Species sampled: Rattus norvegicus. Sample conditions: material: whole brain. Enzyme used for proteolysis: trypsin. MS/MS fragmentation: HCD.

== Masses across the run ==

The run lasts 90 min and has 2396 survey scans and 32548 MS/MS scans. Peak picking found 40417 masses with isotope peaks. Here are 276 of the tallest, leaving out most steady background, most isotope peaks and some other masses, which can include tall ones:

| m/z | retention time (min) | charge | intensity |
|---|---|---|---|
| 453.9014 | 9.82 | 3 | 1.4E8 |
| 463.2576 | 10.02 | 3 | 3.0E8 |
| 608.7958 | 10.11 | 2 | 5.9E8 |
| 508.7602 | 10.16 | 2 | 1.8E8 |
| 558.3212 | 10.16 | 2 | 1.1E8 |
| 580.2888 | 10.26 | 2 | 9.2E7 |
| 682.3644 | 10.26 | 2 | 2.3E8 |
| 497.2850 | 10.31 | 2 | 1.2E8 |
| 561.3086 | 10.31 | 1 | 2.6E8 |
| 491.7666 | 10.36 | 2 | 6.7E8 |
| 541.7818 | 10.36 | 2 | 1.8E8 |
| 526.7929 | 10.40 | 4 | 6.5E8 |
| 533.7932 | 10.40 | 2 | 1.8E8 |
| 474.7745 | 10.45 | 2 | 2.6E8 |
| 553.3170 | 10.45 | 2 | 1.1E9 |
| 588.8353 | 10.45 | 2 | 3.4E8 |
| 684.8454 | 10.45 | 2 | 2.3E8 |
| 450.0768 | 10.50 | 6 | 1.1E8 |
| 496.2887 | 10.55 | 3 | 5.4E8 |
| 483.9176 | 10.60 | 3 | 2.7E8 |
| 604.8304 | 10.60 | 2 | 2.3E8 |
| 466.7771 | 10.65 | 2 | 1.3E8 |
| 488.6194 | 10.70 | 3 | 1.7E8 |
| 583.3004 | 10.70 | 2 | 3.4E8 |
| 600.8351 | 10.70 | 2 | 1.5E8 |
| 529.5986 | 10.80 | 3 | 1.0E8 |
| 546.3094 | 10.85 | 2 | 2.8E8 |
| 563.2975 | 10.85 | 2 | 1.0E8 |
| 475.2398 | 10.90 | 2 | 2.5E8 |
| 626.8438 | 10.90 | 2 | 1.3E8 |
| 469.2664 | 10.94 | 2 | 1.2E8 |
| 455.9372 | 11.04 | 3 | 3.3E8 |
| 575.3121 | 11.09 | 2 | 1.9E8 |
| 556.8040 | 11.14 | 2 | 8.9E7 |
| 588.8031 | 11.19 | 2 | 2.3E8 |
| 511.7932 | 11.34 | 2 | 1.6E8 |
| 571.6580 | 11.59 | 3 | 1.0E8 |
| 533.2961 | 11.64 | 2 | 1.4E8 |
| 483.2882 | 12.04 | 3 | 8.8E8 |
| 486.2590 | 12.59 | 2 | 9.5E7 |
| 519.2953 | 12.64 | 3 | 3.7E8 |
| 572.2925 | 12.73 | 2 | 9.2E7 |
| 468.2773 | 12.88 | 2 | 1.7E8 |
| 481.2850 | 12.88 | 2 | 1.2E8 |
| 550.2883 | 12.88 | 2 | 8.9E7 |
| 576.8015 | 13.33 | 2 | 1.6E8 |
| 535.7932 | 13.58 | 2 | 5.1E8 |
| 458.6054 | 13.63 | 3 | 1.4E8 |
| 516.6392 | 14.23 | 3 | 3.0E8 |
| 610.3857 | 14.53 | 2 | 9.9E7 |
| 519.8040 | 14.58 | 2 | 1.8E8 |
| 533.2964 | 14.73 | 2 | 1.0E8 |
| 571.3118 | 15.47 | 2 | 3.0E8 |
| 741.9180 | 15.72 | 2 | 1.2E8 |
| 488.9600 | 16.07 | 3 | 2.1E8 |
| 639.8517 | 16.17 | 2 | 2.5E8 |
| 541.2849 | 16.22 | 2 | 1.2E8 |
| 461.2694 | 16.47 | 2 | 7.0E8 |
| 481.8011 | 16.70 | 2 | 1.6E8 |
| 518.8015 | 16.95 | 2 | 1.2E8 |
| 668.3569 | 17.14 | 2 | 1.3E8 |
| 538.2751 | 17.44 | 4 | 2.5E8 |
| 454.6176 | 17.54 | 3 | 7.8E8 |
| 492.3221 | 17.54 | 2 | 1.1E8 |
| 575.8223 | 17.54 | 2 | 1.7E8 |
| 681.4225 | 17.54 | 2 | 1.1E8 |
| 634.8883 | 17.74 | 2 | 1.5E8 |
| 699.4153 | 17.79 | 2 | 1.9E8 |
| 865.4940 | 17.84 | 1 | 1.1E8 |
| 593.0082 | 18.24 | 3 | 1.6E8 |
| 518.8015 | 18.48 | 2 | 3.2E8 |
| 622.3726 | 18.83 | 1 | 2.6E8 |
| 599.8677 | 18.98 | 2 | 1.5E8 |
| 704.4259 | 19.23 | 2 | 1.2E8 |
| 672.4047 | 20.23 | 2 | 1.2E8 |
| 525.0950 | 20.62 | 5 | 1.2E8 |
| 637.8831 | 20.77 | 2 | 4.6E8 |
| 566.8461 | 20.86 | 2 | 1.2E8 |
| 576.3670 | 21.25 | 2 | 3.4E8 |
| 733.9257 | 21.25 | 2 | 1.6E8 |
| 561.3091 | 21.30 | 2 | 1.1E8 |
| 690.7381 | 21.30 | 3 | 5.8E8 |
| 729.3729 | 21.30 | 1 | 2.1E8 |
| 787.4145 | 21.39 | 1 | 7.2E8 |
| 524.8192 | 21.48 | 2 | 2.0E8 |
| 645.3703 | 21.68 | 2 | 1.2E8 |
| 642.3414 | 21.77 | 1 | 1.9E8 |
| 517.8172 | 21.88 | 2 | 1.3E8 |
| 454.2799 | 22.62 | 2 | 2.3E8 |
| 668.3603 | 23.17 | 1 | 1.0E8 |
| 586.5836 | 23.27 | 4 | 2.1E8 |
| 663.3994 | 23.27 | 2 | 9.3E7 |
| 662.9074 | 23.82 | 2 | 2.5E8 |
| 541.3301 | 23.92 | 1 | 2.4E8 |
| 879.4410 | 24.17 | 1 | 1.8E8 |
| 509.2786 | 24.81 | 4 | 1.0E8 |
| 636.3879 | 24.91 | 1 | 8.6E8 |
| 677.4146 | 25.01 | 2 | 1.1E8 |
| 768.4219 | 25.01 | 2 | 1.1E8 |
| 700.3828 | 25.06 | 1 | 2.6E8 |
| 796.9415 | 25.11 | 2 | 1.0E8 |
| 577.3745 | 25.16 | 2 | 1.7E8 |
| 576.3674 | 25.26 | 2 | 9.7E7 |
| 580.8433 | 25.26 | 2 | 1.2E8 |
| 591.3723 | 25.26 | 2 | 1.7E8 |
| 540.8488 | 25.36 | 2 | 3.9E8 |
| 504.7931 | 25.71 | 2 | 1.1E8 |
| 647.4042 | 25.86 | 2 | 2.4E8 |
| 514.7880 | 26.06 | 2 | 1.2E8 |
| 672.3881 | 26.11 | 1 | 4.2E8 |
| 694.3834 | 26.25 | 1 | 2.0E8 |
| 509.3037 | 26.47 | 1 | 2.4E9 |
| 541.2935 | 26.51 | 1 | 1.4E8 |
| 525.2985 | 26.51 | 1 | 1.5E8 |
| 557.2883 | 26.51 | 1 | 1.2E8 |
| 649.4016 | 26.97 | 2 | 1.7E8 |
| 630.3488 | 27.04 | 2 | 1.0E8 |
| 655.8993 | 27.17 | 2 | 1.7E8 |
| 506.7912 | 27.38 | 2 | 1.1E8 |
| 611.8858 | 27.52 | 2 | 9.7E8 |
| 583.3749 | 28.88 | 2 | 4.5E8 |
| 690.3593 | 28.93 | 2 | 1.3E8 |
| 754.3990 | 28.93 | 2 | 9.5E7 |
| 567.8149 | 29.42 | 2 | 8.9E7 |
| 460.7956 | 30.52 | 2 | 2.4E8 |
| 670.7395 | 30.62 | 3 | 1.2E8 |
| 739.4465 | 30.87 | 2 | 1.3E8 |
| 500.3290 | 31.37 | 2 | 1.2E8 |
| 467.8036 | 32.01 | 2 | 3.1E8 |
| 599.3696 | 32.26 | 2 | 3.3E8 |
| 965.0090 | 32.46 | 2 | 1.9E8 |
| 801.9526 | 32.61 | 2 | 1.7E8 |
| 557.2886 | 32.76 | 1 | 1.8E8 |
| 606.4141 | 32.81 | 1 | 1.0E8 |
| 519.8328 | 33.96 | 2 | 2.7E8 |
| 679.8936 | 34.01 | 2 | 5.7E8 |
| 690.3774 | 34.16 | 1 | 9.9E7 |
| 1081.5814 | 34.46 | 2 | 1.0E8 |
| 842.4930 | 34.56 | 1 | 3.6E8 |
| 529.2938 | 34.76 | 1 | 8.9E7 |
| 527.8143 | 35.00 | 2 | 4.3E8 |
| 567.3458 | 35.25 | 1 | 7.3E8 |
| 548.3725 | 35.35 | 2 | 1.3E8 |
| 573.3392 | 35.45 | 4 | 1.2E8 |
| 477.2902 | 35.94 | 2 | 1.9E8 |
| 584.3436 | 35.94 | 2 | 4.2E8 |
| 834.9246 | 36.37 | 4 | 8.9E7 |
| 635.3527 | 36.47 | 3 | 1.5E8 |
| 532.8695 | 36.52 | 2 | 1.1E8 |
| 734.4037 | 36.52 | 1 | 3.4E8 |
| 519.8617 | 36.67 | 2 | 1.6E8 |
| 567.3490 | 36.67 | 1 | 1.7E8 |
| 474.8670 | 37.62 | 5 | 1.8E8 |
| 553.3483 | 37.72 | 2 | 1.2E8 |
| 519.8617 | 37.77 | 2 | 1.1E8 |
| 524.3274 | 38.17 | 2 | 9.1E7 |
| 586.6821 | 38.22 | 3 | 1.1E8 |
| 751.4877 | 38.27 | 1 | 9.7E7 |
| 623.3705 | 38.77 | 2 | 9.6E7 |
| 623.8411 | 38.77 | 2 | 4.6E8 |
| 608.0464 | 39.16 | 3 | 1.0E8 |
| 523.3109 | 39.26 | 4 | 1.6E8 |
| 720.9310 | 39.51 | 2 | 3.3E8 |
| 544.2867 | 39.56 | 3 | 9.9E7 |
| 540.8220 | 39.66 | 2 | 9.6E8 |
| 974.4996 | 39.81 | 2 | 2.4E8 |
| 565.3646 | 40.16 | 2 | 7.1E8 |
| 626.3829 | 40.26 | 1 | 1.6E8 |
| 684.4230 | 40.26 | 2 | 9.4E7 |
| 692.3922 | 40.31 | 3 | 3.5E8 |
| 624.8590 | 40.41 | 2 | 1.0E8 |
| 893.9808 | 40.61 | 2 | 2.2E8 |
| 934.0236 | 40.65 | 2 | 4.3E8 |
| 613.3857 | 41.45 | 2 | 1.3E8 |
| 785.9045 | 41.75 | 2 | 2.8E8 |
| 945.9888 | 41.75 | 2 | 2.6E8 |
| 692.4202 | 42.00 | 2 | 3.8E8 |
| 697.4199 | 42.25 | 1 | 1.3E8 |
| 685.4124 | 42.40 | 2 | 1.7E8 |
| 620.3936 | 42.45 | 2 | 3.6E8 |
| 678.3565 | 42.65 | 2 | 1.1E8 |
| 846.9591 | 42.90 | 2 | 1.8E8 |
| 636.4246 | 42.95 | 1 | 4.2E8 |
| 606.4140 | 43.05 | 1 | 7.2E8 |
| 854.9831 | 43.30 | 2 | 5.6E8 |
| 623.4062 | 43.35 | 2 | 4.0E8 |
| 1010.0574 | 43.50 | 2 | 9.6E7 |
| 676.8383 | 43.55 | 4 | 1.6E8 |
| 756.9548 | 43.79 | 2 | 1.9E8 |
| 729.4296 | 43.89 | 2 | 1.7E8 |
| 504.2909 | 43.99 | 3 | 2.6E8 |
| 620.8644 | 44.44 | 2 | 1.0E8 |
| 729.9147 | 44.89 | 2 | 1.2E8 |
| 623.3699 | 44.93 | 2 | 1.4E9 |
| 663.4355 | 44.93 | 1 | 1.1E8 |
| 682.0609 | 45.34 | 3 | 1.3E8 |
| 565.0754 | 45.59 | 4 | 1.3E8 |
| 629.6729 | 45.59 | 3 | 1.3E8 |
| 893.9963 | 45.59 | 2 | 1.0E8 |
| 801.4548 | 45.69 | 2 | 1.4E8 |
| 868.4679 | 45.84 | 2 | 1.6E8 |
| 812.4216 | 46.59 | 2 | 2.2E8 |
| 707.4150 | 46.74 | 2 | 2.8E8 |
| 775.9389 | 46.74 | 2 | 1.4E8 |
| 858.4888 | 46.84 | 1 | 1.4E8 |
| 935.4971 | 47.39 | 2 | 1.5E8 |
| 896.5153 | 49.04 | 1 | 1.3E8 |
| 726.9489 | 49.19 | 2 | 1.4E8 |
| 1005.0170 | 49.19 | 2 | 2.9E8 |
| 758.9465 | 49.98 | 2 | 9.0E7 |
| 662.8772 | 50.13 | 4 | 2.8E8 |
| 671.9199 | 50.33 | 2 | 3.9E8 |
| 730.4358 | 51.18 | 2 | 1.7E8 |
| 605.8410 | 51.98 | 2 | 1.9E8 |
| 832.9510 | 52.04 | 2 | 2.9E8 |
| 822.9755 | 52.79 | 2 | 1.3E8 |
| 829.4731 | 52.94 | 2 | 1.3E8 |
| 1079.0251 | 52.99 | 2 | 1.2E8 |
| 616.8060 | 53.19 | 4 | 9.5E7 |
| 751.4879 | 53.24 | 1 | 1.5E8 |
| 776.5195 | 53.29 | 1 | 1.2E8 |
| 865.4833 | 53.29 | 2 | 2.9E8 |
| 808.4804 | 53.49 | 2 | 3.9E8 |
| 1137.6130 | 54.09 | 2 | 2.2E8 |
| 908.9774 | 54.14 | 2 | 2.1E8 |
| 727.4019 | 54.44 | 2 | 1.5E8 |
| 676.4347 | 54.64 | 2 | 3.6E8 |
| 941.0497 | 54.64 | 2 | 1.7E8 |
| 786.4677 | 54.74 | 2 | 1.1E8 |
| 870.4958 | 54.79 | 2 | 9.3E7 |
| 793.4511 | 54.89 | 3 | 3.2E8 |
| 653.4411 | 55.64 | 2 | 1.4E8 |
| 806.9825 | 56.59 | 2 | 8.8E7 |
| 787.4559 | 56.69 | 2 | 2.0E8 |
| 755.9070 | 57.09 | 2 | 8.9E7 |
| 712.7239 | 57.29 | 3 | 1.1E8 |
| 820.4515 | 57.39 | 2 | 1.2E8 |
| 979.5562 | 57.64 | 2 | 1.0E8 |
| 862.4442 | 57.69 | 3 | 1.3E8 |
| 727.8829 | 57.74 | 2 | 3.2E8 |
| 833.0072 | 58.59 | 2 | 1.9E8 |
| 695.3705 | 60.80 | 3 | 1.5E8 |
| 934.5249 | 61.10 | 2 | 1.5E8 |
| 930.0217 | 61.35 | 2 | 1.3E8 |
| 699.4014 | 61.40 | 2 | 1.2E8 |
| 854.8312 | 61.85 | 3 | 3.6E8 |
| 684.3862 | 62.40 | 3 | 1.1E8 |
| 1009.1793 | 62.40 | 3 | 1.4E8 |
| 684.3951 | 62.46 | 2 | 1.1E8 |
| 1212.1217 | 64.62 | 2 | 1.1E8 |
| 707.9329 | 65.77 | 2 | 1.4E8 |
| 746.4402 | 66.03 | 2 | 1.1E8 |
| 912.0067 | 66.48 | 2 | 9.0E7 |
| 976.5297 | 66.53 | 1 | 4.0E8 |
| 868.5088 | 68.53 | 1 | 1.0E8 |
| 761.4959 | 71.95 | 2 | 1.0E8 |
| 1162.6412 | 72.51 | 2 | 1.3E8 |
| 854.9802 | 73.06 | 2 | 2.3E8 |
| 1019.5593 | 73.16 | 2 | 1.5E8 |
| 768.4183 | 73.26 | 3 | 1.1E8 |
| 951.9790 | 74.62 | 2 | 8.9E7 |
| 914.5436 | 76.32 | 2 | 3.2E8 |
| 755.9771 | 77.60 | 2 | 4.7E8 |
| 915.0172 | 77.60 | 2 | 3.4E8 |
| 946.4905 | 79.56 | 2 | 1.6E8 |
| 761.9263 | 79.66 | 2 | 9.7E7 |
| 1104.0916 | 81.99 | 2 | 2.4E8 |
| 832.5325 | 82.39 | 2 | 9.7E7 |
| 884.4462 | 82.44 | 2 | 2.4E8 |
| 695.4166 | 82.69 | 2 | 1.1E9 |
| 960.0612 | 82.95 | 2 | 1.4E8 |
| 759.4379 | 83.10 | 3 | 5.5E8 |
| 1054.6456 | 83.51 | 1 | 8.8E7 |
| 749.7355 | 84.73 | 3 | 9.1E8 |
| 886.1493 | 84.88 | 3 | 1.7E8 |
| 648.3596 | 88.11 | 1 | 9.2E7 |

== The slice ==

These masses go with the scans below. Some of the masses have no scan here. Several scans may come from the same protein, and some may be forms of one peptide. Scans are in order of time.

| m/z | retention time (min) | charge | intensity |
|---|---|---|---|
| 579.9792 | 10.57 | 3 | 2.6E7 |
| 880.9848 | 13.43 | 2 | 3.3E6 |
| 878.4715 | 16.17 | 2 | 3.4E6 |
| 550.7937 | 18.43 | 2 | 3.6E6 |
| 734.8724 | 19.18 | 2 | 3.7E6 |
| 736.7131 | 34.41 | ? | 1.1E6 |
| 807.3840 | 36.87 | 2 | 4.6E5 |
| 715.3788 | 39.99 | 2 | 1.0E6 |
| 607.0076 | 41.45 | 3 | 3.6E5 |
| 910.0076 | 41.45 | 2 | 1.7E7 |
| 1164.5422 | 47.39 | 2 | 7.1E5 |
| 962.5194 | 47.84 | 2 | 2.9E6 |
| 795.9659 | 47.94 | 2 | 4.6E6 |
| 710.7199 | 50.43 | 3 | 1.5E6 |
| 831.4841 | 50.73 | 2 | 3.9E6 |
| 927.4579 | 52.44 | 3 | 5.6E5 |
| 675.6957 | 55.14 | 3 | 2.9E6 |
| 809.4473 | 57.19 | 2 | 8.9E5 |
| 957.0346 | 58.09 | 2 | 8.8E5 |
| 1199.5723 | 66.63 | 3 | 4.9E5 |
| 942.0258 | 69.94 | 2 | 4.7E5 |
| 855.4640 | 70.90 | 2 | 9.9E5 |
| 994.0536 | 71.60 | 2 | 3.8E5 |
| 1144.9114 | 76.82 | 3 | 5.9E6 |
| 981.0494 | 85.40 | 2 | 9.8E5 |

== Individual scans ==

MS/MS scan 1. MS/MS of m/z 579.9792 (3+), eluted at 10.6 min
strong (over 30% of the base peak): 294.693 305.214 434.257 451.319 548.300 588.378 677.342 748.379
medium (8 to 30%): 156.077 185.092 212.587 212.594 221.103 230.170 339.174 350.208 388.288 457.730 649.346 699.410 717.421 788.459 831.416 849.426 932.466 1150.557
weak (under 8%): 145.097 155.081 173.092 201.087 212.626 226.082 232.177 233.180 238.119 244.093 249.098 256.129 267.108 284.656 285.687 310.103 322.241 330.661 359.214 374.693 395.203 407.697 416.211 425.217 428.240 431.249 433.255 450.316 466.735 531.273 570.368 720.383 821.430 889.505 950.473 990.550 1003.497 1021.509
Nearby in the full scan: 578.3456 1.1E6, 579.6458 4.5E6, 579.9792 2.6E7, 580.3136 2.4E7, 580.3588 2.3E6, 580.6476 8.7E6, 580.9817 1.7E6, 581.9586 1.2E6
First choice: (tmtpro)-ENEATTAEHK(tmtpro)
Reliability: secure, 99%
Could also be: none in contention
Peak annotations: 145.097 [AT-CO internal], 155.081 [AT-H2O internal], 173.092 [AT internal], 201.087 [EA internal], 226.082 [NE-H2O internal], 244.093 [NE internal], 249.098 [EH-H2O internal], 267.108 [EH internal], 294.693 [y2++], 305.214 [whole tag], 350.208 [y3-H2O++], 359.214 [y3++], 434.257 [b1], 451.319 [y1], 531.273 [b2-NH3], 548.300 [b2], 570.368 [y2-H2O], 588.378 [y2], 649.346 [a3], 677.342 [b3], 699.410 [y3-H2O], 717.421 [y3], 720.383 [a4], 748.379 [b4], 788.459 [y4], 821.430 [a5], 831.416 [b5-H2O], 849.426 [b5], 889.505 [y5], 932.466 [b6-H2O], 950.473 [b6], 990.550 [y6], 1003.497 [b7-H2O], 1021.509 [b7], 1150.557 [b8]

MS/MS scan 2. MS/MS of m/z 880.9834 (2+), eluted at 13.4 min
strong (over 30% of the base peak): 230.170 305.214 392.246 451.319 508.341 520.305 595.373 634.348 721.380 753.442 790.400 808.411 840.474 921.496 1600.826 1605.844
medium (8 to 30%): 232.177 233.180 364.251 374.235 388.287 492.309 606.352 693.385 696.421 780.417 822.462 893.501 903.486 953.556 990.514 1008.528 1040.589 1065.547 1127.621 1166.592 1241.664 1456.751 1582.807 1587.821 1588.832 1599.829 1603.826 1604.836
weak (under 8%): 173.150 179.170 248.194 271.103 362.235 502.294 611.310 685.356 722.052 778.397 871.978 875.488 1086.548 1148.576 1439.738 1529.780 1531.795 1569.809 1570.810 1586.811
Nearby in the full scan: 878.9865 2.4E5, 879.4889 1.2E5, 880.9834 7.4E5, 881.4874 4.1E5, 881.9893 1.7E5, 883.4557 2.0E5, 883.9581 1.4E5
First choice: (tmtpro)-SQNSSISGTSGK(tmtpro)
Reliability: secure, 99%
Could also be: none in contention
Peak annotations: 305.214 [whole tag], 364.251 [a1], 392.246 [b1], 451.319 [y1], 492.309 [a2], 502.294 [b2-H2O], 508.341 [y2], 520.305 [b2], 595.373 [y3], 606.352 [a3], 634.348 [b3], 693.385 [a4], 696.421 [y4], 721.380 [b4], 753.442 [y5], 780.417 [a5], 790.400 [b5-H2O], 808.411 [b5], 822.462 [y6-H2O], 840.474 [y6], 871.978 [p-H2O++], 893.501 [a6], 903.486 [b6-H2O], 921.496 [b6], 953.556 [y7], 990.514 [b7-H2O], 1008.528 [b7], 1040.589 [y8], 1065.547 [b8], 1127.621 [y9], 1148.576 [b9-H2O], 1166.592 [b9], 1241.664 [y10]

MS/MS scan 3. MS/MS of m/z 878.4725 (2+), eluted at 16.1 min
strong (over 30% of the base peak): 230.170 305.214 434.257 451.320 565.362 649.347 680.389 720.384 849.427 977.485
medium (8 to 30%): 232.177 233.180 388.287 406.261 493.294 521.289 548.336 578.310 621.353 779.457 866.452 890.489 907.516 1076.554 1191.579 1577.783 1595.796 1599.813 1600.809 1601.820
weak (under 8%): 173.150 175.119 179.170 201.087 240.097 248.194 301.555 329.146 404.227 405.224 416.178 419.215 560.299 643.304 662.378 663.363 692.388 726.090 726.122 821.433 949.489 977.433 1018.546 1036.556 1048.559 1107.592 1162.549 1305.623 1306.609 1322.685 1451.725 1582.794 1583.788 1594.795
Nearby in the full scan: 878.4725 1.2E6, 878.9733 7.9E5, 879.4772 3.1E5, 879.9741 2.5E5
First choice: (tmtpro)-ESGAAEQVDNK(tmtpro)
Reliability: secure, 99%
Could also be: none in contention
Peak annotations: 201.087 [AE internal], 305.214 [whole tag], 329.146 [AEQ internal], 406.261 [a1], 434.257 [b1], 451.320 [y1], 493.294 [a2], 521.289 [b2], 548.336 [y2-NH3], 560.299 [b3-H2O], 565.362 [y2], 578.310 [b3], 621.353 [a4], 649.347 [b4], 662.378 [y3-H2O], 663.363 [y3-NH3], 680.389 [y3], 692.388 [a5], 720.384 [b5], 779.457 [y4], 821.433 [a6], 849.427 [b6], 890.489 [y5-NH3], 907.516 [y5], 949.489 [a7], 977.485 [b7], 1018.546 [y6-H2O], 1036.556 [y6], 1048.559 [a8], 1076.554 [b8], 1107.592 [y7], 1191.579 [b9], 1305.623 [b10], 1322.685 [y10]

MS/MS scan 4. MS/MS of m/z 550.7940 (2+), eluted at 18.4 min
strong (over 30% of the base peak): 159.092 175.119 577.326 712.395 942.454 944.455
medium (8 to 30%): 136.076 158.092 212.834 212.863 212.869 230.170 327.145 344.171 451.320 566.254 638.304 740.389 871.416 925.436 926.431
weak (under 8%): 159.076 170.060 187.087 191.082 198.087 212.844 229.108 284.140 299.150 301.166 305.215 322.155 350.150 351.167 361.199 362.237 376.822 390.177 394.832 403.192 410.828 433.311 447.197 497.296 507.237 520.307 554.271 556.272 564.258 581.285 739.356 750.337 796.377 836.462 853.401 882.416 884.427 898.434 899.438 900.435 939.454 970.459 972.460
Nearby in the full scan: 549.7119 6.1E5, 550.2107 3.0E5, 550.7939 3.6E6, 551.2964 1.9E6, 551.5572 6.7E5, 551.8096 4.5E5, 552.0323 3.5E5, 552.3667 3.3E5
First choice: (tmtpro)-GTGGYWR
Reliability: secure, 99%
Could also be: none in contention
Peak annotations: 136.076 [imm(Y)], 158.092 [y1-NH3], 159.092 [imm(W)], 175.119 [y1], 305.215 [whole tag], 344.171 [y2-NH3], 361.199 [y2], 362.237 [b1], 507.237 [y3-NH3], 520.307 [b3], 564.258 [y4-NH3], 577.326 [b4], 581.285 [y4], 638.304 [y5], 712.395 [a5], 739.356 [y6], 740.389 [b5]

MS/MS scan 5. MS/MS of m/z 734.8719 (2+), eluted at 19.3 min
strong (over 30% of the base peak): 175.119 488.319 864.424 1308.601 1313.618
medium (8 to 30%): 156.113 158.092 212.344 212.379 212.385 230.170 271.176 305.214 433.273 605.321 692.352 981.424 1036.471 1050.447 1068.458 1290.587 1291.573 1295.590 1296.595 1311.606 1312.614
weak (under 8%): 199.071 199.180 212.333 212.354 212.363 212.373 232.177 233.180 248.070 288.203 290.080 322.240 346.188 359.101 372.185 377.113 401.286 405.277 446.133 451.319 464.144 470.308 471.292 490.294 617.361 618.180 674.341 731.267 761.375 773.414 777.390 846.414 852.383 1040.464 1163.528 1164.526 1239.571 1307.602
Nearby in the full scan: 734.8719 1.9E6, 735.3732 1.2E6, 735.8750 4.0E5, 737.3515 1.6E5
First choice: (tmtpro)-QGDSC(cam)ESIIR
Reliability: secure, 99%
Could also be: none in contention
Peak annotations: 158.092 [y1-NH3], 175.119 [y1], 248.070 [SC(cam) internal], 271.176 [y2-NH3], 288.203 [y2], 290.080 [C(cam)E internal], 305.214 [whole tag], 359.101 [SC(cam)E-H2O internal], 377.113 [SC(cam)E internal], 401.286 [y3], 405.277 [a1], 433.273 [b1], 464.144 [SC(cam)ES internal], 470.308 [y4-H2O], 471.292 [y4-NH3], 488.319 [y4], 490.294 [b2], 605.321 [b3], 617.361 [y5], 674.341 [b4-H2O], 692.352 [b4], 777.390 [y6], 846.414 [y7-H2O], 852.383 [b5], 864.424 [y7], 981.424 [b6], 1036.471 [y9], 1040.464 [a7], 1050.447 [b7-H2O], 1068.458 [b7], 1163.528 [b8-H2O], 1164.526 [b8-H2O isotope]

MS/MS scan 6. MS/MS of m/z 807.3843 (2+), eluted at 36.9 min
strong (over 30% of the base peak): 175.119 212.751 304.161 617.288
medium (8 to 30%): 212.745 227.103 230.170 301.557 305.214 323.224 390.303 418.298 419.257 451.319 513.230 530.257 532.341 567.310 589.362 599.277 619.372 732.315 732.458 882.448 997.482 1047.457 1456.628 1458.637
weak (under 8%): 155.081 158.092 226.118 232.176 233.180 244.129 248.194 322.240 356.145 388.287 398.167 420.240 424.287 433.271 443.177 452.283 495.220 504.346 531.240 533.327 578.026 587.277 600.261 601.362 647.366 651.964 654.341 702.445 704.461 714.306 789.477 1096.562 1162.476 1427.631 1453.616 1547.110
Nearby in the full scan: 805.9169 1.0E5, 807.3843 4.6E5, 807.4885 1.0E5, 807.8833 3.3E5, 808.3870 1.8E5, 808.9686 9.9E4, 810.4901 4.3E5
First choice: (tmtpro)-FDSLDDSPEER
Reliability: secure, 99%
Could also be: none in contention
Peak annotations: 158.092 [y1-NH3], 175.119 [y1], 227.103 [PE internal], 304.161 [y2], 305.214 [whole tag], 356.145 [PEE internal], 424.287 [a1], 443.177 [SPEE internal], 452.283 [b1], 513.230 [y4-NH3], 530.257 [y4], 567.310 [b2], 599.277 [y5-H2O], 600.261 [y5-NH3], 617.288 [y5], 654.341 [b3], 714.306 [y6-H2O], 732.315 [y6], 882.448 [b5], 997.482 [b6], 1047.457 [y9], 1162.476 [y10]

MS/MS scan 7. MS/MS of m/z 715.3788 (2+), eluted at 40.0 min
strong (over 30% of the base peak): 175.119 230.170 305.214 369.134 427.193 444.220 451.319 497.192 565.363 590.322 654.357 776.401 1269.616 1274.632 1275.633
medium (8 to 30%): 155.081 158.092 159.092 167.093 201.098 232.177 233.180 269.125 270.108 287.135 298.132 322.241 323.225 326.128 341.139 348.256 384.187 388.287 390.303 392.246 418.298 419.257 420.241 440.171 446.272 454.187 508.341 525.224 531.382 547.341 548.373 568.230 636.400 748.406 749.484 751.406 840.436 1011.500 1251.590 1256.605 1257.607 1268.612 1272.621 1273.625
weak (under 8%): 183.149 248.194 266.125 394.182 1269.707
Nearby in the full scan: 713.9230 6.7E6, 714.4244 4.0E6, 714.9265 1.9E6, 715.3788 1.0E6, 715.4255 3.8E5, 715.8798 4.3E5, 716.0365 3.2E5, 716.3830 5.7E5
First choice: (tmtpro)-NGNWPIPGDR
Reliability: secure, 99%
Could also be: none in contention
Peak annotations: 158.092 [y1-NH3], 159.092 [imm(W)], 175.119 [y1], 270.108 [PGD internal], 305.214 [whole tag], 419.257 [b1], 427.193 [y4-NH3], 444.220 [y4], 590.322 [b3], 654.357 [y6], 748.406 [a4], 776.401 [b4], 840.436 [y7], 1011.500 [y9]

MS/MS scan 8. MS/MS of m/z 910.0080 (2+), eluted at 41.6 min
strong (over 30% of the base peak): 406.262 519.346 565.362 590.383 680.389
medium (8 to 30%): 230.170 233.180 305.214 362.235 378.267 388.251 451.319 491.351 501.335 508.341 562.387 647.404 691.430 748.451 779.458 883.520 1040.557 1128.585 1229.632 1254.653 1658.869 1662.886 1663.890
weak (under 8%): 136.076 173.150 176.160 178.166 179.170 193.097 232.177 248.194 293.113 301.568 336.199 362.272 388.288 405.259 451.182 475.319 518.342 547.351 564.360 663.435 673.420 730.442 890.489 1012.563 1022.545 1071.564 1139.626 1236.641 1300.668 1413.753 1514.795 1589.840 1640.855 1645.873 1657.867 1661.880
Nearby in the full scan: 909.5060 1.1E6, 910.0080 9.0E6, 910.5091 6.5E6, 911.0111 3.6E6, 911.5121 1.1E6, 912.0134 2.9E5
First choice: (tmtpro)-TLATGYEVDGGK(tmtpro)
Reliability: secure, 99%
Could also be: none in contention
Peak annotations: 136.076 [imm(Y)], 293.113 [YE internal], 305.214 [whole tag], 378.267 [a1], 406.262 [b1], 451.182 [TGYE internal], 451.319 [y1], 491.351 [a2], 501.335 [b2-H2O], 508.341 [y2], 519.346 [b2], 547.351 [y3-H2O], 562.387 [a3], 565.362 [y3], 590.383 [b3], 663.435 [a4], 673.420 [b4-H2O], 680.389 [y4], 691.430 [b4], 730.442 [b5-H2O], 748.451 [b5], 779.458 [y5], 890.489 [y6-H2O], 1012.563 [a7], 1022.545 [b7-H2O], 1040.557 [b7], 1071.564 [y7], 1128.585 [y8], 1139.626 [b8], 1229.632 [y9], 1236.641 [b9-H2O], 1254.653 [b9], 1300.668 [y10], 1413.753 [y11]

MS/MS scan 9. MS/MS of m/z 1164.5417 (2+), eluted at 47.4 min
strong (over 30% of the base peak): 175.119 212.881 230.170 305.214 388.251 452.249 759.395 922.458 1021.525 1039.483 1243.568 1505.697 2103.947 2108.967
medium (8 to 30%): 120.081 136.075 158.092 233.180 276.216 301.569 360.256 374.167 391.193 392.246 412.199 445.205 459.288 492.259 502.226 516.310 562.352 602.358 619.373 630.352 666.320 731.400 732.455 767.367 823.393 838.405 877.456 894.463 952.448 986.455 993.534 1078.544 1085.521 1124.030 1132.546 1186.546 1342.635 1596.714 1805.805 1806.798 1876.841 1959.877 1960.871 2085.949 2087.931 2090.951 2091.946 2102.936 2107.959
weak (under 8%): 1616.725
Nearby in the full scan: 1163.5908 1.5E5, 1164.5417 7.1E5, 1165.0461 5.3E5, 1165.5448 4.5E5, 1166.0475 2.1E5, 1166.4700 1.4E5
First choice: (tmtpro)-M(ox)AGNEYVGFSNATFQSER
Reliability: secure, 99%
Could also be: none in contention
Peak annotations: 120.081 [imm(F)], 136.075 [imm(Y)], 158.092 [y1-NH3], 175.119 [y1], 305.214 [whole tag], 374.167 [y3-NH3], 391.193 [y3], 452.249 [b1], 459.288 [b2-CH4SO], 502.226 [y4-NH3], 516.310 [b3-CH4SO], 630.352 [b4-CH4SO], 666.320 [y5], 759.395 [b5-CH4SO], 767.367 [y6], 823.393 [b5], 838.405 [y7], 922.458 [b6-CH4SO], 952.448 [y8], 986.455 [b6], 1021.525 [b7-CH4SO], 1039.483 [y9], 1078.544 [b8-CH4SO], 1085.521 [b7], 1132.546 [p-CH4SO++], 1186.546 [y10], 1243.568 [y11], 1342.635 [y12], 1505.697 [y13], 1616.725 [y14-H2O], 1805.805 [y16], 1806.798 [y16 isotope], 1876.841 [y17]
Another precursor seems to contribute: (tmtpro)-SGLGLGAASGSTSGSGPADSVMR (2+, m/z 1163.58): 492.259 [y4], 562.352 [b3], 619.373 [b4], 732.455 [b5]

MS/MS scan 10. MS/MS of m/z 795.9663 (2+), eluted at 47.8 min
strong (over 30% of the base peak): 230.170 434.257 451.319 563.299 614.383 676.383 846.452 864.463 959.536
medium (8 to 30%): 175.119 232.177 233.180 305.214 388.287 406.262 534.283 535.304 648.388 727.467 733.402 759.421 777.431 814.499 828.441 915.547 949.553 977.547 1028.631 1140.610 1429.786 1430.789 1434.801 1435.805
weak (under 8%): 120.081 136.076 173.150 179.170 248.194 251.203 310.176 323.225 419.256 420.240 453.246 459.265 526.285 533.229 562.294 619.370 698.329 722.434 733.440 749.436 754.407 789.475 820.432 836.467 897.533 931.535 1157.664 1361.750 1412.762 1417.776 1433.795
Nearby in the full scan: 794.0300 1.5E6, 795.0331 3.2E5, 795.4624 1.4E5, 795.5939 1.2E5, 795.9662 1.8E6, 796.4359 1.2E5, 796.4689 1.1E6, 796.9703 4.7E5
First choice: (tmtpro)-EEITSIYK(tmtpro)
Reliability: secure, 99%
Could also be: none in contention
Peak annotations: 136.076 [imm(Y)], 305.214 [whole tag], 406.262 [a1], 434.257 [b1], 451.319 [y1], 535.304 [a2], 563.299 [b2], 614.383 [y2], 648.388 [a3], 676.383 [b3], 727.467 [y3], 749.436 [a4], 759.421 [b4-H2O], 777.431 [b4], 814.499 [y4], 836.467 [a5], 846.452 [b5-H2O], 864.463 [b5], 897.533 [y5-H2O], 915.547 [y5], 949.553 [a6], 959.536 [b6-H2O], 977.547 [b6], 1028.631 [y6], 1140.610 [b7], 1157.664 [y7]

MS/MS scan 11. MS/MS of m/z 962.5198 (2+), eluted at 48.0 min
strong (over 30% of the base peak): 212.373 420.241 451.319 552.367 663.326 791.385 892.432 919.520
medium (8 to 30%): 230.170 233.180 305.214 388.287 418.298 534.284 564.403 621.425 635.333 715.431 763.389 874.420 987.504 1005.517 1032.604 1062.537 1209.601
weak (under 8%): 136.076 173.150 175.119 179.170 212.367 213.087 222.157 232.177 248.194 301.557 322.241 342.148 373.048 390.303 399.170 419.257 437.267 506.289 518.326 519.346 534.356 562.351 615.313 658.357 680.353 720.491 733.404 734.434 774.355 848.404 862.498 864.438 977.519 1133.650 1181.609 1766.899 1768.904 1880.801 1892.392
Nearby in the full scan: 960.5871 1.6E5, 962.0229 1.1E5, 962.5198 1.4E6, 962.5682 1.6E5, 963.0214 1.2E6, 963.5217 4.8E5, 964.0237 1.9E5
First choice: (tmtpro)-DNEQTIGFYTK(tmtpro)
Reliability: secure, 99%
Could also be: none in contention
Peak annotations: 136.076 [imm(Y)], 305.214 [whole tag], 420.241 [b1], 451.319 [y1], 506.289 [a2], 534.284 [b2], 534.356 [y2-H2O], 552.367 [y2], 635.333 [a3], 663.326 [b3], 715.431 [y3], 763.389 [a4], 774.355 [b4-NH3], 791.385 [b4], 862.498 [y4], 864.438 [a5], 874.420 [b5-H2O], 892.432 [b5], 919.520 [y5], 977.519 [a6], 987.504 [b6-H2O], 1005.517 [b6], 1032.604 [y6], 1062.537 [b7], 1133.650 [y7], 1181.609 [a8], 1209.601 [b8]

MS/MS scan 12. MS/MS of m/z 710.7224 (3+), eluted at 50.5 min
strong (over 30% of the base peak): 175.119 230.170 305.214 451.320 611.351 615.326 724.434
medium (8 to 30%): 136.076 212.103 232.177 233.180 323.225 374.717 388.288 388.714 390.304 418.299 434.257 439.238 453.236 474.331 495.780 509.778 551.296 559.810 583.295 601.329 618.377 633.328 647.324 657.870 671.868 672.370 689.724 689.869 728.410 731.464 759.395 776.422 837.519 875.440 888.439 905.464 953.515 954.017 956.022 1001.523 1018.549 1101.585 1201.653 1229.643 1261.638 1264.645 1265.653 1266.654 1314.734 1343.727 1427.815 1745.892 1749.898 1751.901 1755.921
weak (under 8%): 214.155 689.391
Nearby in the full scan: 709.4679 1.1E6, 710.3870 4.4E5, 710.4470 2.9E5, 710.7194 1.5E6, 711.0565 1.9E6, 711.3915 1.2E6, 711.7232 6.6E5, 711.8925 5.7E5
First choice: (tmtpro)-ERGEELM(ox)QILC(cam)K(tmtpro)
Reliability: secure, 99%
Could also be: none in contention
Peak annotations: 305.214 [whole tag], 388.714 [b4++], 434.257 [b1], 451.320 [y1], 453.236 [b5++], 509.778 [b6++], 583.295 [b7++], 611.351 [y2], 647.324 [b8++], 689.391 [p-CH4SO+++], 689.724 [p-CH4SO+++ isotope], 724.434 [y3], 759.395 [b4-NH3], 776.422 [b4], 837.519 [y4], 888.439 [b5-NH3], 905.464 [b5], 1001.523 [b6-NH3], 1018.549 [b6], 1101.585 [b7-CH4SO], 1229.643 [b8-CH4SO]

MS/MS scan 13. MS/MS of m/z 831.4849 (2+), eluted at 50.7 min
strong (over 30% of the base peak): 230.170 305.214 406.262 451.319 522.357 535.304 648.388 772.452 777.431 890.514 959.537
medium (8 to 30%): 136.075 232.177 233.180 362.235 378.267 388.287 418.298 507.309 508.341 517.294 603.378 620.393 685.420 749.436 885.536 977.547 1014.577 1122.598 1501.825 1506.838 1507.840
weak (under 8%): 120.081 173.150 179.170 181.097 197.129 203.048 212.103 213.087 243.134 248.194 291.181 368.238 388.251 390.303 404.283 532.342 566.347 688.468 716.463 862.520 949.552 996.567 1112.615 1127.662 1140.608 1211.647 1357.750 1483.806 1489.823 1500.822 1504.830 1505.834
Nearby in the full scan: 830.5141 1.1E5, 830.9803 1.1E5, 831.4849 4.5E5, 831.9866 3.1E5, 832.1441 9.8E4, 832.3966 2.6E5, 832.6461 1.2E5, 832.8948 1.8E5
First choice: (tmtpro)-TEIELSYAK(tmtpro)
Reliability: secure, 99%
Could also be: none in contention
Peak annotations: 136.075 [imm(Y)], 243.134 [EI internal], 305.214 [whole tag], 378.267 [a1], 406.262 [b1], 451.319 [y1], 507.309 [a2], 517.294 [b2-H2O], 522.357 [y2], 535.304 [b2], 620.393 [a3], 648.388 [b3], 685.420 [y3], 749.436 [a4], 772.452 [y4], 777.431 [b4], 862.520 [a5], 885.536 [y5], 890.514 [b5], 949.552 [a6], 959.537 [b6-H2O], 977.547 [b6], 996.567 [y6-H2O], 1014.577 [y6], 1112.615 [a7], 1122.598 [b7-H2O], 1127.662 [y7], 1140.608 [b7], 1211.647 [b8]

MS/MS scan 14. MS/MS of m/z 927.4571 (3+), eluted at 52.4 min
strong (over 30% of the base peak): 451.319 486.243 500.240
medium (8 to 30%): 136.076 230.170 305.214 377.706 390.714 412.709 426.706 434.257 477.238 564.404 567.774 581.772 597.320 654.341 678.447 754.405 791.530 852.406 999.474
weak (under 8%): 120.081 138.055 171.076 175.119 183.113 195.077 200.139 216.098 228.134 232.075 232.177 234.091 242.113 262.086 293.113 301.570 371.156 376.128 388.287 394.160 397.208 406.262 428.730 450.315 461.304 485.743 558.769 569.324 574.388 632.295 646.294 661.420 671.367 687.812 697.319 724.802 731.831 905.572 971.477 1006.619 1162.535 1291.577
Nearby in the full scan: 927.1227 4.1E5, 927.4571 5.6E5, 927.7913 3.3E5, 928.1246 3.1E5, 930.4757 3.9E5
First choice: (tmtpro)-EYGM(ox)DFYETSAC(cam)TNLNIK(tmtpro)
Reliability: probable, 90%
Could also be: none in contention
Peak annotations: 120.081 [imm(F)], 136.076 [imm(Y)], 305.214 [whole tag], 376.128 [C(cam)TN internal], 394.160 [YET internal], 406.262 [a1], 434.257 [b1], 451.319 [y1], 564.404 [y2], 569.324 [a2], 597.320 [b2], 654.341 [b3], 661.420 [y3-NH3], 678.447 [y3], 791.530 [y4], 852.406 [b5-CH4SO], 905.572 [y5], 999.474 [b6-CH4SO], 1006.619 [y6], 1162.535 [b7-CH4SO], 1291.577 [b8-CH4SO]

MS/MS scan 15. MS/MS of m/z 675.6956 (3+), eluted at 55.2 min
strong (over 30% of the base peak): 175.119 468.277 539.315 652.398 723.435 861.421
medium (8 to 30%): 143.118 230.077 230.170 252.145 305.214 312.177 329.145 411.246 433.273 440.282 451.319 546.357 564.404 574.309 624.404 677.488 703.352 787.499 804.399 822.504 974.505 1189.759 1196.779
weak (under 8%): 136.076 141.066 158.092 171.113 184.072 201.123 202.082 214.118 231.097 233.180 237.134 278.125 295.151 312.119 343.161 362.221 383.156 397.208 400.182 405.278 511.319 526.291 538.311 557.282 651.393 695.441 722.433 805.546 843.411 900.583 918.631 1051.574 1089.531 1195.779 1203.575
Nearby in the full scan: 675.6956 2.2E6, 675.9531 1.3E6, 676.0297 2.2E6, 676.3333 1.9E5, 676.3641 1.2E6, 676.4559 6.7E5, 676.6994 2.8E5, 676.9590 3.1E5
First choice: (tmtpro)-YAIAVNDLGTEYVHR
Reliability: secure, 99%
Could also be: none in contention
Peak annotations: 136.076 [imm(Y)], 143.118 [AV-CO internal], 158.092 [y1-NH3], 171.113 [AV internal], 175.119 [y1], 202.082 [ND-CO internal], 214.118 [VN internal], 230.077 [ND internal], 231.097 [TE internal], 237.134 [VH internal], 295.151 [y2-NH3], 305.214 [whole tag], 312.177 [y2], 329.145 [VND internal], 343.161 [NDL internal], 400.182 [AVND internal], 411.246 [y3], 440.282 [a1], 468.277 [b1], 511.319 [a2], 539.315 [b2], 557.282 [y4-NH3], 574.309 [y4], 624.404 [a3], 652.398 [b3], 695.441 [a4], 703.352 [y5], 723.435 [b4], 804.399 [y6], 822.504 [b5], 843.411 [y7-H2O], 861.421 [y7], 974.505 [y8], 1051.574 [b7], 1089.531 [y9], 1203.575 [y10]

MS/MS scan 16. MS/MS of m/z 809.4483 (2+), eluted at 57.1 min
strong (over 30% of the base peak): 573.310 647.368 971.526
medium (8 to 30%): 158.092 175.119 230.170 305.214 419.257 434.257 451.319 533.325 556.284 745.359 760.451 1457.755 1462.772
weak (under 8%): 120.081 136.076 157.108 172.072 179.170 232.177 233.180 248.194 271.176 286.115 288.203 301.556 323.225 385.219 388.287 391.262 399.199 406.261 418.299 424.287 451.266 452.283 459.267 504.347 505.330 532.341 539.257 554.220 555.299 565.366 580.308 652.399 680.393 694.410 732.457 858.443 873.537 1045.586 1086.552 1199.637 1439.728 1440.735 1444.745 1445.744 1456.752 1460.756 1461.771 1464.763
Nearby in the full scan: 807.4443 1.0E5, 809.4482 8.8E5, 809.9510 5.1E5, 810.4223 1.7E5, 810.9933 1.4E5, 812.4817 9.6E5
First choice: (tmtpro)-NLDILGDNGNLR
Reliability: secure, 99%
Could also be: none in contention
Peak annotations: 157.108 [y1-H2O], 158.092 [y1-NH3], 172.072 [NG internal], 175.119 [y1], 271.176 [y2-NH3], 286.115 [NGN internal], 288.203 [y2], 305.214 [whole tag], 385.219 [y3-NH3], 391.262 [a1], 399.199 [NGNL internal], 419.257 [b1], 459.267 [y4], 504.347 [a2], 532.341 [b2], 556.284 [y5-NH3], 573.310 [y5], 647.368 [b3], 732.457 [a4], 745.359 [y7], 760.451 [b4], 858.443 [y8], 873.537 [b5], 971.526 [y9], 1045.586 [b7], 1086.552 [y10], 1199.637 [y11]

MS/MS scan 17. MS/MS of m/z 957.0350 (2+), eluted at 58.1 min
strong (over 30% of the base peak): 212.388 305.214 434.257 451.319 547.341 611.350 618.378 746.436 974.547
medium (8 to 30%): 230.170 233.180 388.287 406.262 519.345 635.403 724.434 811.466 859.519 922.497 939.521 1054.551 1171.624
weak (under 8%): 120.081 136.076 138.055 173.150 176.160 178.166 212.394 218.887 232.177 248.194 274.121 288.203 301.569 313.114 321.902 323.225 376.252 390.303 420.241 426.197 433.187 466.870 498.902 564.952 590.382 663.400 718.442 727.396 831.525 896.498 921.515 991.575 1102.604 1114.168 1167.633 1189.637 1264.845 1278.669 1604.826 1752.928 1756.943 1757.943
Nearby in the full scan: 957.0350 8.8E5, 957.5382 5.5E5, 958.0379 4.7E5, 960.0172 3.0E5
First choice: (tmtpro)-ELAQLDQSIC(cam)K(tmtpro)
Reliability: secure, 99%
Could also be: none in contention
Peak annotations: 274.121 [IC(cam) internal], 305.214 [whole tag], 406.262 [a1], 434.257 [b1], 451.319 [y1], 519.345 [a2], 547.341 [b2], 590.382 [a3], 611.350 [y2], 618.378 [b3], 718.442 [a4], 724.434 [y3], 746.436 [b4], 811.466 [y4], 831.525 [a5], 859.519 [b5], 921.515 [y5-H2O], 922.497 [y5-NH3], 939.521 [y5], 974.547 [b6], 1054.551 [y6], 1102.604 [b7], 1167.633 [y7], 1171.624 [b8-H2O], 1189.637 [b8], 1278.669 [y8-NH3]

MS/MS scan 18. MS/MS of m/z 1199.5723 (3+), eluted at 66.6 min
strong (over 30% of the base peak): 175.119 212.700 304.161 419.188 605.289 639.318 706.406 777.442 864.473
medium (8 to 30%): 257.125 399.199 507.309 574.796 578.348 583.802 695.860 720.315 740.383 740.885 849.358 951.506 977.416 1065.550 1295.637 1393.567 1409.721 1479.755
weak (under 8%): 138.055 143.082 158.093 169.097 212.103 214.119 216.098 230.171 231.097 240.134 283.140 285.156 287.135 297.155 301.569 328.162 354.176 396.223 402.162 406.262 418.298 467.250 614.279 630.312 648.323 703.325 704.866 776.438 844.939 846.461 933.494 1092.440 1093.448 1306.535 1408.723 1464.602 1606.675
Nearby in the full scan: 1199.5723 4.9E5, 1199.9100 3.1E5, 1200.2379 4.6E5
First choice: (tmtpro)-TTAQASSNTELALGGAAAAAAASDVDQEDSVDER
Reliability: secure, 99%
Could also be: none in contention
Peak annotations: 143.082 [AA internal], 158.093 [y1-NH3], 175.119 [y1], 214.119 [AAA internal], 216.098 [NT internal], 231.097 [TE internal], 257.125 [GGAA internal], 285.156 [AAAA internal], 287.135 [y2-NH3], 304.161 [y2], 402.162 [y3-NH3], 406.262 [b1], 419.188 [y3], 507.309 [b2], 578.348 [b3], 605.289 [y5], 706.406 [b4], 720.315 [y6], 777.442 [b5], 846.461 [b6-H2O], 849.358 [y7], 864.473 [b6], 933.494 [b7-H2O], 951.506 [b7], 977.416 [y8], 1065.550 [b8], 1092.440 [y9], 1093.448 [y9 isotope], 1295.637 [b10], 1306.535 [y11], 1393.567 [y12], 1408.723 [b11], 1409.721 [b11 isotope], 1464.602 [y13], 1479.755 [b12], 1606.675 [y15]

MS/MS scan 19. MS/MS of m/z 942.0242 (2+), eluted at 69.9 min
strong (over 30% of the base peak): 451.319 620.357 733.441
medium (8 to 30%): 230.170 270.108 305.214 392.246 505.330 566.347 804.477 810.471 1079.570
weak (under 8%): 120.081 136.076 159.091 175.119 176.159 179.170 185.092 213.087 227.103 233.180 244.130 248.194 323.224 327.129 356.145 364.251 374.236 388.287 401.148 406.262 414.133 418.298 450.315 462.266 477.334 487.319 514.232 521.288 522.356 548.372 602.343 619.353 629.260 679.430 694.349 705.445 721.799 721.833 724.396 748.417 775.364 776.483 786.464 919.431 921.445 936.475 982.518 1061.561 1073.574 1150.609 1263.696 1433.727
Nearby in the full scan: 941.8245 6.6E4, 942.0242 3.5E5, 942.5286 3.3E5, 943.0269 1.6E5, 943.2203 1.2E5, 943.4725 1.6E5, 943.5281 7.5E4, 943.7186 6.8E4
First choice: (tmtpro)-SLDIAPGDMLDK(tmtpro)
Reliability: secure, 99%
Could also be: none in contention
Peak annotations: 270.108 [PGD internal], 305.214 [whole tag], 364.251 [a1], 392.246 [b1], 401.148 [PGDM internal], 451.319 [y1], 477.334 [a2], 487.319 [b2-H2O], 505.330 [b2], 514.232 [PGDML internal], 566.347 [y2], 602.343 [b3-H2O], 620.357 [b3], 629.260 [PGDMLD internal], 679.430 [y3], 705.445 [a4], 733.441 [b4], 776.483 [a5], 786.464 [b5-H2O], 804.477 [b5], 810.471 [y4], 982.518 [y6], 1061.561 [y7-H2O], 1073.574 [b8], 1079.570 [y7], 1150.609 [y8], 1263.696 [y9]

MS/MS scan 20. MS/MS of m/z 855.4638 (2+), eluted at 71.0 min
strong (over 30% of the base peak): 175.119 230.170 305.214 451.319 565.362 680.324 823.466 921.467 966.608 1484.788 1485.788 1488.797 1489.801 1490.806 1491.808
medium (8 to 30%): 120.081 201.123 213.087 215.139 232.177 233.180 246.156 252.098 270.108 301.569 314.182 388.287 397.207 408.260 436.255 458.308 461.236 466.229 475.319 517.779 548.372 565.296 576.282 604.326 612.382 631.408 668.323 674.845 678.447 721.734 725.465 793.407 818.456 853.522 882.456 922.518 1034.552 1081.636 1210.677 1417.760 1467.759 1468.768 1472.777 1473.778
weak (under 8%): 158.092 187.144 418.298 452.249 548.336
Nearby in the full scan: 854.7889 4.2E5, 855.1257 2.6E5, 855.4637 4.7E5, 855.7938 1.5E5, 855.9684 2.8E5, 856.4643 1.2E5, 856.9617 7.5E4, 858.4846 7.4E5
First choice: (tmtpro)-MEDIQLAM(ox)VIAR
Reliability: secure, 99%
Could also be: none in contention
Peak annotations: 158.092 [y1-NH3], 175.119 [y1], 246.156 [y2], 305.214 [whole tag], 408.260 [a1], 436.255 [b1], 458.308 [y4], 565.296 [b2], 612.382 [y6-CH4SO], 680.324 [b3], 725.465 [y7-CH4SO], 793.407 [b4], 823.466 [p-CH4SO++], 853.522 [y8-CH4SO], 921.467 [b5], 966.608 [y9-CH4SO], 1034.552 [b6], 1081.636 [y10-CH4SO], 1210.677 [y11-CH4SO]

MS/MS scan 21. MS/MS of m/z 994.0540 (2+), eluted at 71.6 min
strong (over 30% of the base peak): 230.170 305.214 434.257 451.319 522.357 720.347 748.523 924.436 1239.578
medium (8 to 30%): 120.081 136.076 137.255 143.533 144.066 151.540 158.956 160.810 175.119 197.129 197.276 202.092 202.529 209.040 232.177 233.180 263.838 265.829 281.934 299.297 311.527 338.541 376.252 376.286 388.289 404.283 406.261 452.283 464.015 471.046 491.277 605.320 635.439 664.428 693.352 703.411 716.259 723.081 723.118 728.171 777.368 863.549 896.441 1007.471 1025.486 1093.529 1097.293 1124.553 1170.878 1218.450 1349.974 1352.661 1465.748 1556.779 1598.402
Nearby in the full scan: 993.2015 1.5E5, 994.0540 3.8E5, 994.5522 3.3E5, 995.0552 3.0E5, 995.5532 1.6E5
First choice: (tmtpro)-EGNDGFTVDILAK(tmtpro)
Reliability: secure, 99%
Could also be: none in contention
Peak annotations: 120.081 [imm(F)], 305.214 [whole tag], 406.261 [a1], 434.257 [b1], 451.319 [y1], 491.277 [b2], 522.357 [y2], 605.320 [b3], 635.439 [y3], 720.347 [b4], 748.523 [y4], 777.368 [b5], 863.549 [y5], 896.441 [a6], 924.436 [b6], 1007.471 [b7-H2O], 1025.486 [b7], 1124.553 [b8], 1239.578 [b9], 1352.661 [b10], 1465.748 [b11]

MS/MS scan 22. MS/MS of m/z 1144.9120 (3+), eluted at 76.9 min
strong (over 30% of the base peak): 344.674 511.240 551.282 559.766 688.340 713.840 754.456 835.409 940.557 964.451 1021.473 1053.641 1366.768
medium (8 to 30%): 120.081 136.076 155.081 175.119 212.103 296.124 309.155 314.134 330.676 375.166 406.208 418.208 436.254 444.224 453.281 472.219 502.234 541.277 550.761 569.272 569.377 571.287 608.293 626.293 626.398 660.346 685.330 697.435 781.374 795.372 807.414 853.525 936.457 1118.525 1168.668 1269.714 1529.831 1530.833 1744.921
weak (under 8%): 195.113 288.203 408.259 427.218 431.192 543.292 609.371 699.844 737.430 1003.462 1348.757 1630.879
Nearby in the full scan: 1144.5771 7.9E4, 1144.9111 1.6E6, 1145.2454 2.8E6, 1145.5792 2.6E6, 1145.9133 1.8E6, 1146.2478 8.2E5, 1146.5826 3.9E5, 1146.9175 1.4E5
First choice: (tmtpro)-MDHFEGPPPNYVNTYPTDLSVGAGPAILR
Reliability: secure, 99%
Could also be: none in contention
Peak annotations: 120.081 [imm(F)], 136.076 [imm(Y)], 155.081 [GP internal], 175.119 [y1], 195.113 [PP internal], 212.103 [PN internal], 288.203 [y2], 296.124 [PTD-H2O internal], 309.155 [PPN internal], 314.134 [PTD internal], 344.674 [b3++], 375.166 [PNY internal], 406.208 [PPPN internal], 408.259 [a1], 418.208 [b4++], 427.218 [PTDL internal], 431.192 [FEGP internal], 436.254 [b1], 472.219 [PPNY internal], 502.234 [b6-H2O++], 511.240 [b6++], 550.761 [b7-H2O++], 551.282 [b2], 559.766 [b7++], 569.272 [PPPNY internal], 569.377 [y5], 571.287 [PPNYV internal], 608.293 [b8++], 609.371 [y6-NH3], 626.398 [y6], 660.346 [a3], 685.330 [PPNYVN internal], 688.340 [b3], 697.435 [y7], 713.840 [b10++], 737.430 [y8-NH3], 754.456 [y8], 795.372 [b11++], 807.414 [a4], 835.409 [b4], 853.525 [y9], 936.457 [a5], 940.557 [y10], 964.451 [b5], 1003.462 [b6-H2O], 1021.473 [b6], 1053.641 [y11], 1118.525 [b7], 1168.668 [y12], 1269.714 [y13], 1348.757 [y14-H2O], 1366.768 [y14], 1529.831 [y15], 1530.833 [y15 isotope], 1630.879 [y16], 1744.921 [y17]

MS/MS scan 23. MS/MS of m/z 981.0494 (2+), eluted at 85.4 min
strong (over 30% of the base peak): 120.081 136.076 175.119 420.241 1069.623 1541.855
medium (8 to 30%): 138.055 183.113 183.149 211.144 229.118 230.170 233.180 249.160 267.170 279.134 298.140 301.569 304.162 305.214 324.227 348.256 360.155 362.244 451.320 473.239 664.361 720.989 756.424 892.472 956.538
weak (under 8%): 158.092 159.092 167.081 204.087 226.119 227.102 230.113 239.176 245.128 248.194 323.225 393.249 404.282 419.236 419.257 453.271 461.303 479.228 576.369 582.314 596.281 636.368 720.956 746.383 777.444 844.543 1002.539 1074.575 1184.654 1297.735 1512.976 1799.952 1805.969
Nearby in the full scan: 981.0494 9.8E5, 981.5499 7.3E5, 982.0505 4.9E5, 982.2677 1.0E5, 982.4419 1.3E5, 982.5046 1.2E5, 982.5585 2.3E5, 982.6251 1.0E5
First choice: (tmtpro)-DPFIDISLPIIEER
Reliability: secure, 99%
Could also be: none in contention
Peak annotations: 120.081 [imm(F)], 158.092 [y1-NH3], 175.119 [y1], 183.149 [LP-CO internal], 211.144 [LP internal], 229.118 [ID internal], 245.128 [PF internal], 304.162 [y2], 305.214 [whole tag], 324.227 [LPI internal], 420.241 [b1], 453.271 [PIIE internal], 473.239 [PFID internal], 582.314 [PIIEE internal], 636.368 [a3], 664.361 [b3], 756.424 [y6], 777.444 [b4], 892.472 [b5], 956.538 [y8], 1069.623 [y9], 1074.575 [b7-H2O], 1184.654 [y10], 1297.735 [y11], 1541.855 [y13]

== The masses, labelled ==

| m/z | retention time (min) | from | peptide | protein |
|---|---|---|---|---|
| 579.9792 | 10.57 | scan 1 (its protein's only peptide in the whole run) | (tmtpro)-ENEATTAEHK(tmtpro) | Btbd8 (rests on one peptide) |
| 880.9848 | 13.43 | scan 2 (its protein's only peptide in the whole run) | (tmtpro)-SQNSSISGTSGK(tmtpro) | Ston2 (rests on one peptide) |
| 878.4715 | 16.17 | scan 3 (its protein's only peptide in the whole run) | (tmtpro)-ESGAAEQVDNK(tmtpro) | Ankfy1 (rests on one peptide) |
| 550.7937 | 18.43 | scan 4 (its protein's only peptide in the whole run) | (tmtpro)-GTGGYWR | Sirt5 (rests on one peptide) |
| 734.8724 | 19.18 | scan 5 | (tmtpro)-QGDSC(cam)ESIIR | Lars1 |
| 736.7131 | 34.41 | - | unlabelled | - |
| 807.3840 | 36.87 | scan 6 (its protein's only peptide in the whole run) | (tmtpro)-FDSLDDSPEER | Sdhaf4 (rests on one peptide) |
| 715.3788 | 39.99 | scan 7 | (tmtpro)-NGNWPIPGDR | Atp6ap2 |
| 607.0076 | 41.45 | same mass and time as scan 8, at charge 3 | (tmtpro)-TLATGYEVDGGK(tmtpro) | Dmxl2 |
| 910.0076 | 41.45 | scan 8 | (tmtpro)-TLATGYEVDGGK(tmtpro) | Dmxl2 |
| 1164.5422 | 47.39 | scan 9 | (tmtpro)-M(ox)AGNEYVGFSNATFQSER | Gls |
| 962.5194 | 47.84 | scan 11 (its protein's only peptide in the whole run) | (tmtpro)-DNEQTIGFYTK(tmtpro) | Map3k5 (rests on one peptide) |
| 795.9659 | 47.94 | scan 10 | (tmtpro)-EEITSIYK(tmtpro) | Pgap1 |
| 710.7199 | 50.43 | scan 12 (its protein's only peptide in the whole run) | (tmtpro)-ERGEELM(ox)QILC(cam)K(tmtpro) | Cd34 (rests on one peptide) |
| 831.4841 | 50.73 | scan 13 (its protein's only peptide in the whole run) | (tmtpro)-TEIELSYAK(tmtpro) | Fnbp1 (rests on one peptide) |
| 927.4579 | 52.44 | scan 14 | (tmtpro)-EYGM(ox)DFYETSAC(cam)TNLNIK(tmtpro) | Rab15 |
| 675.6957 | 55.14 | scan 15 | (tmtpro)-YAIAVNDLGTEYVHR | Gls |
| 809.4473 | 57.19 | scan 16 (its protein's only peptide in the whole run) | (tmtpro)-NLDILGDNGNLR | Jakmip1 (rests on one peptide) |
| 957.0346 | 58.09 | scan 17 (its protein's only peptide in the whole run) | (tmtpro)-ELAQLDQSIC(cam)K(tmtpro) | Dipk2a (rests on one peptide) |
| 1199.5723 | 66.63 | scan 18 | (tmtpro)-TTAQASSNTELALGGAAAAAAASDVDQEDSVDER | Rnf14 |
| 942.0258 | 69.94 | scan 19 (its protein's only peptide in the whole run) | (tmtpro)-SLDIAPGDMLDK(tmtpro) | Osgepl1 (rests on one peptide) |
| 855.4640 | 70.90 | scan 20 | (tmtpro)-MEDIQLAM(ox)VIAR | Dmxl2 |
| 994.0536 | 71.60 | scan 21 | (tmtpro)-EGNDGFTVDILAK(tmtpro) | Bod1l1 |
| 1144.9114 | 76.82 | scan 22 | (tmtpro)-MDHFEGPPPNYVNTYPTDLSVGAGPAILR | Dmxl2 |
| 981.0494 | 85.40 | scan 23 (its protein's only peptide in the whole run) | (tmtpro)-DPFIDISLPIIEER | Usp45 (rests on one peptide) |

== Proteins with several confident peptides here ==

- Scans 8, 20 and 22: 3 peptides of Dmx-like 2 (Dmxl2, F1M3W5). These scans cover residues 1746-1757, 2054-2065 and 2560-2588 of its 3056 residues.
- Scans 9 and 15: 2 peptides of Glutaminase kidney isoform, mitochondrial (Gls, P13264). These scans cover residues 298-312 and 370-387 of its 674 residues.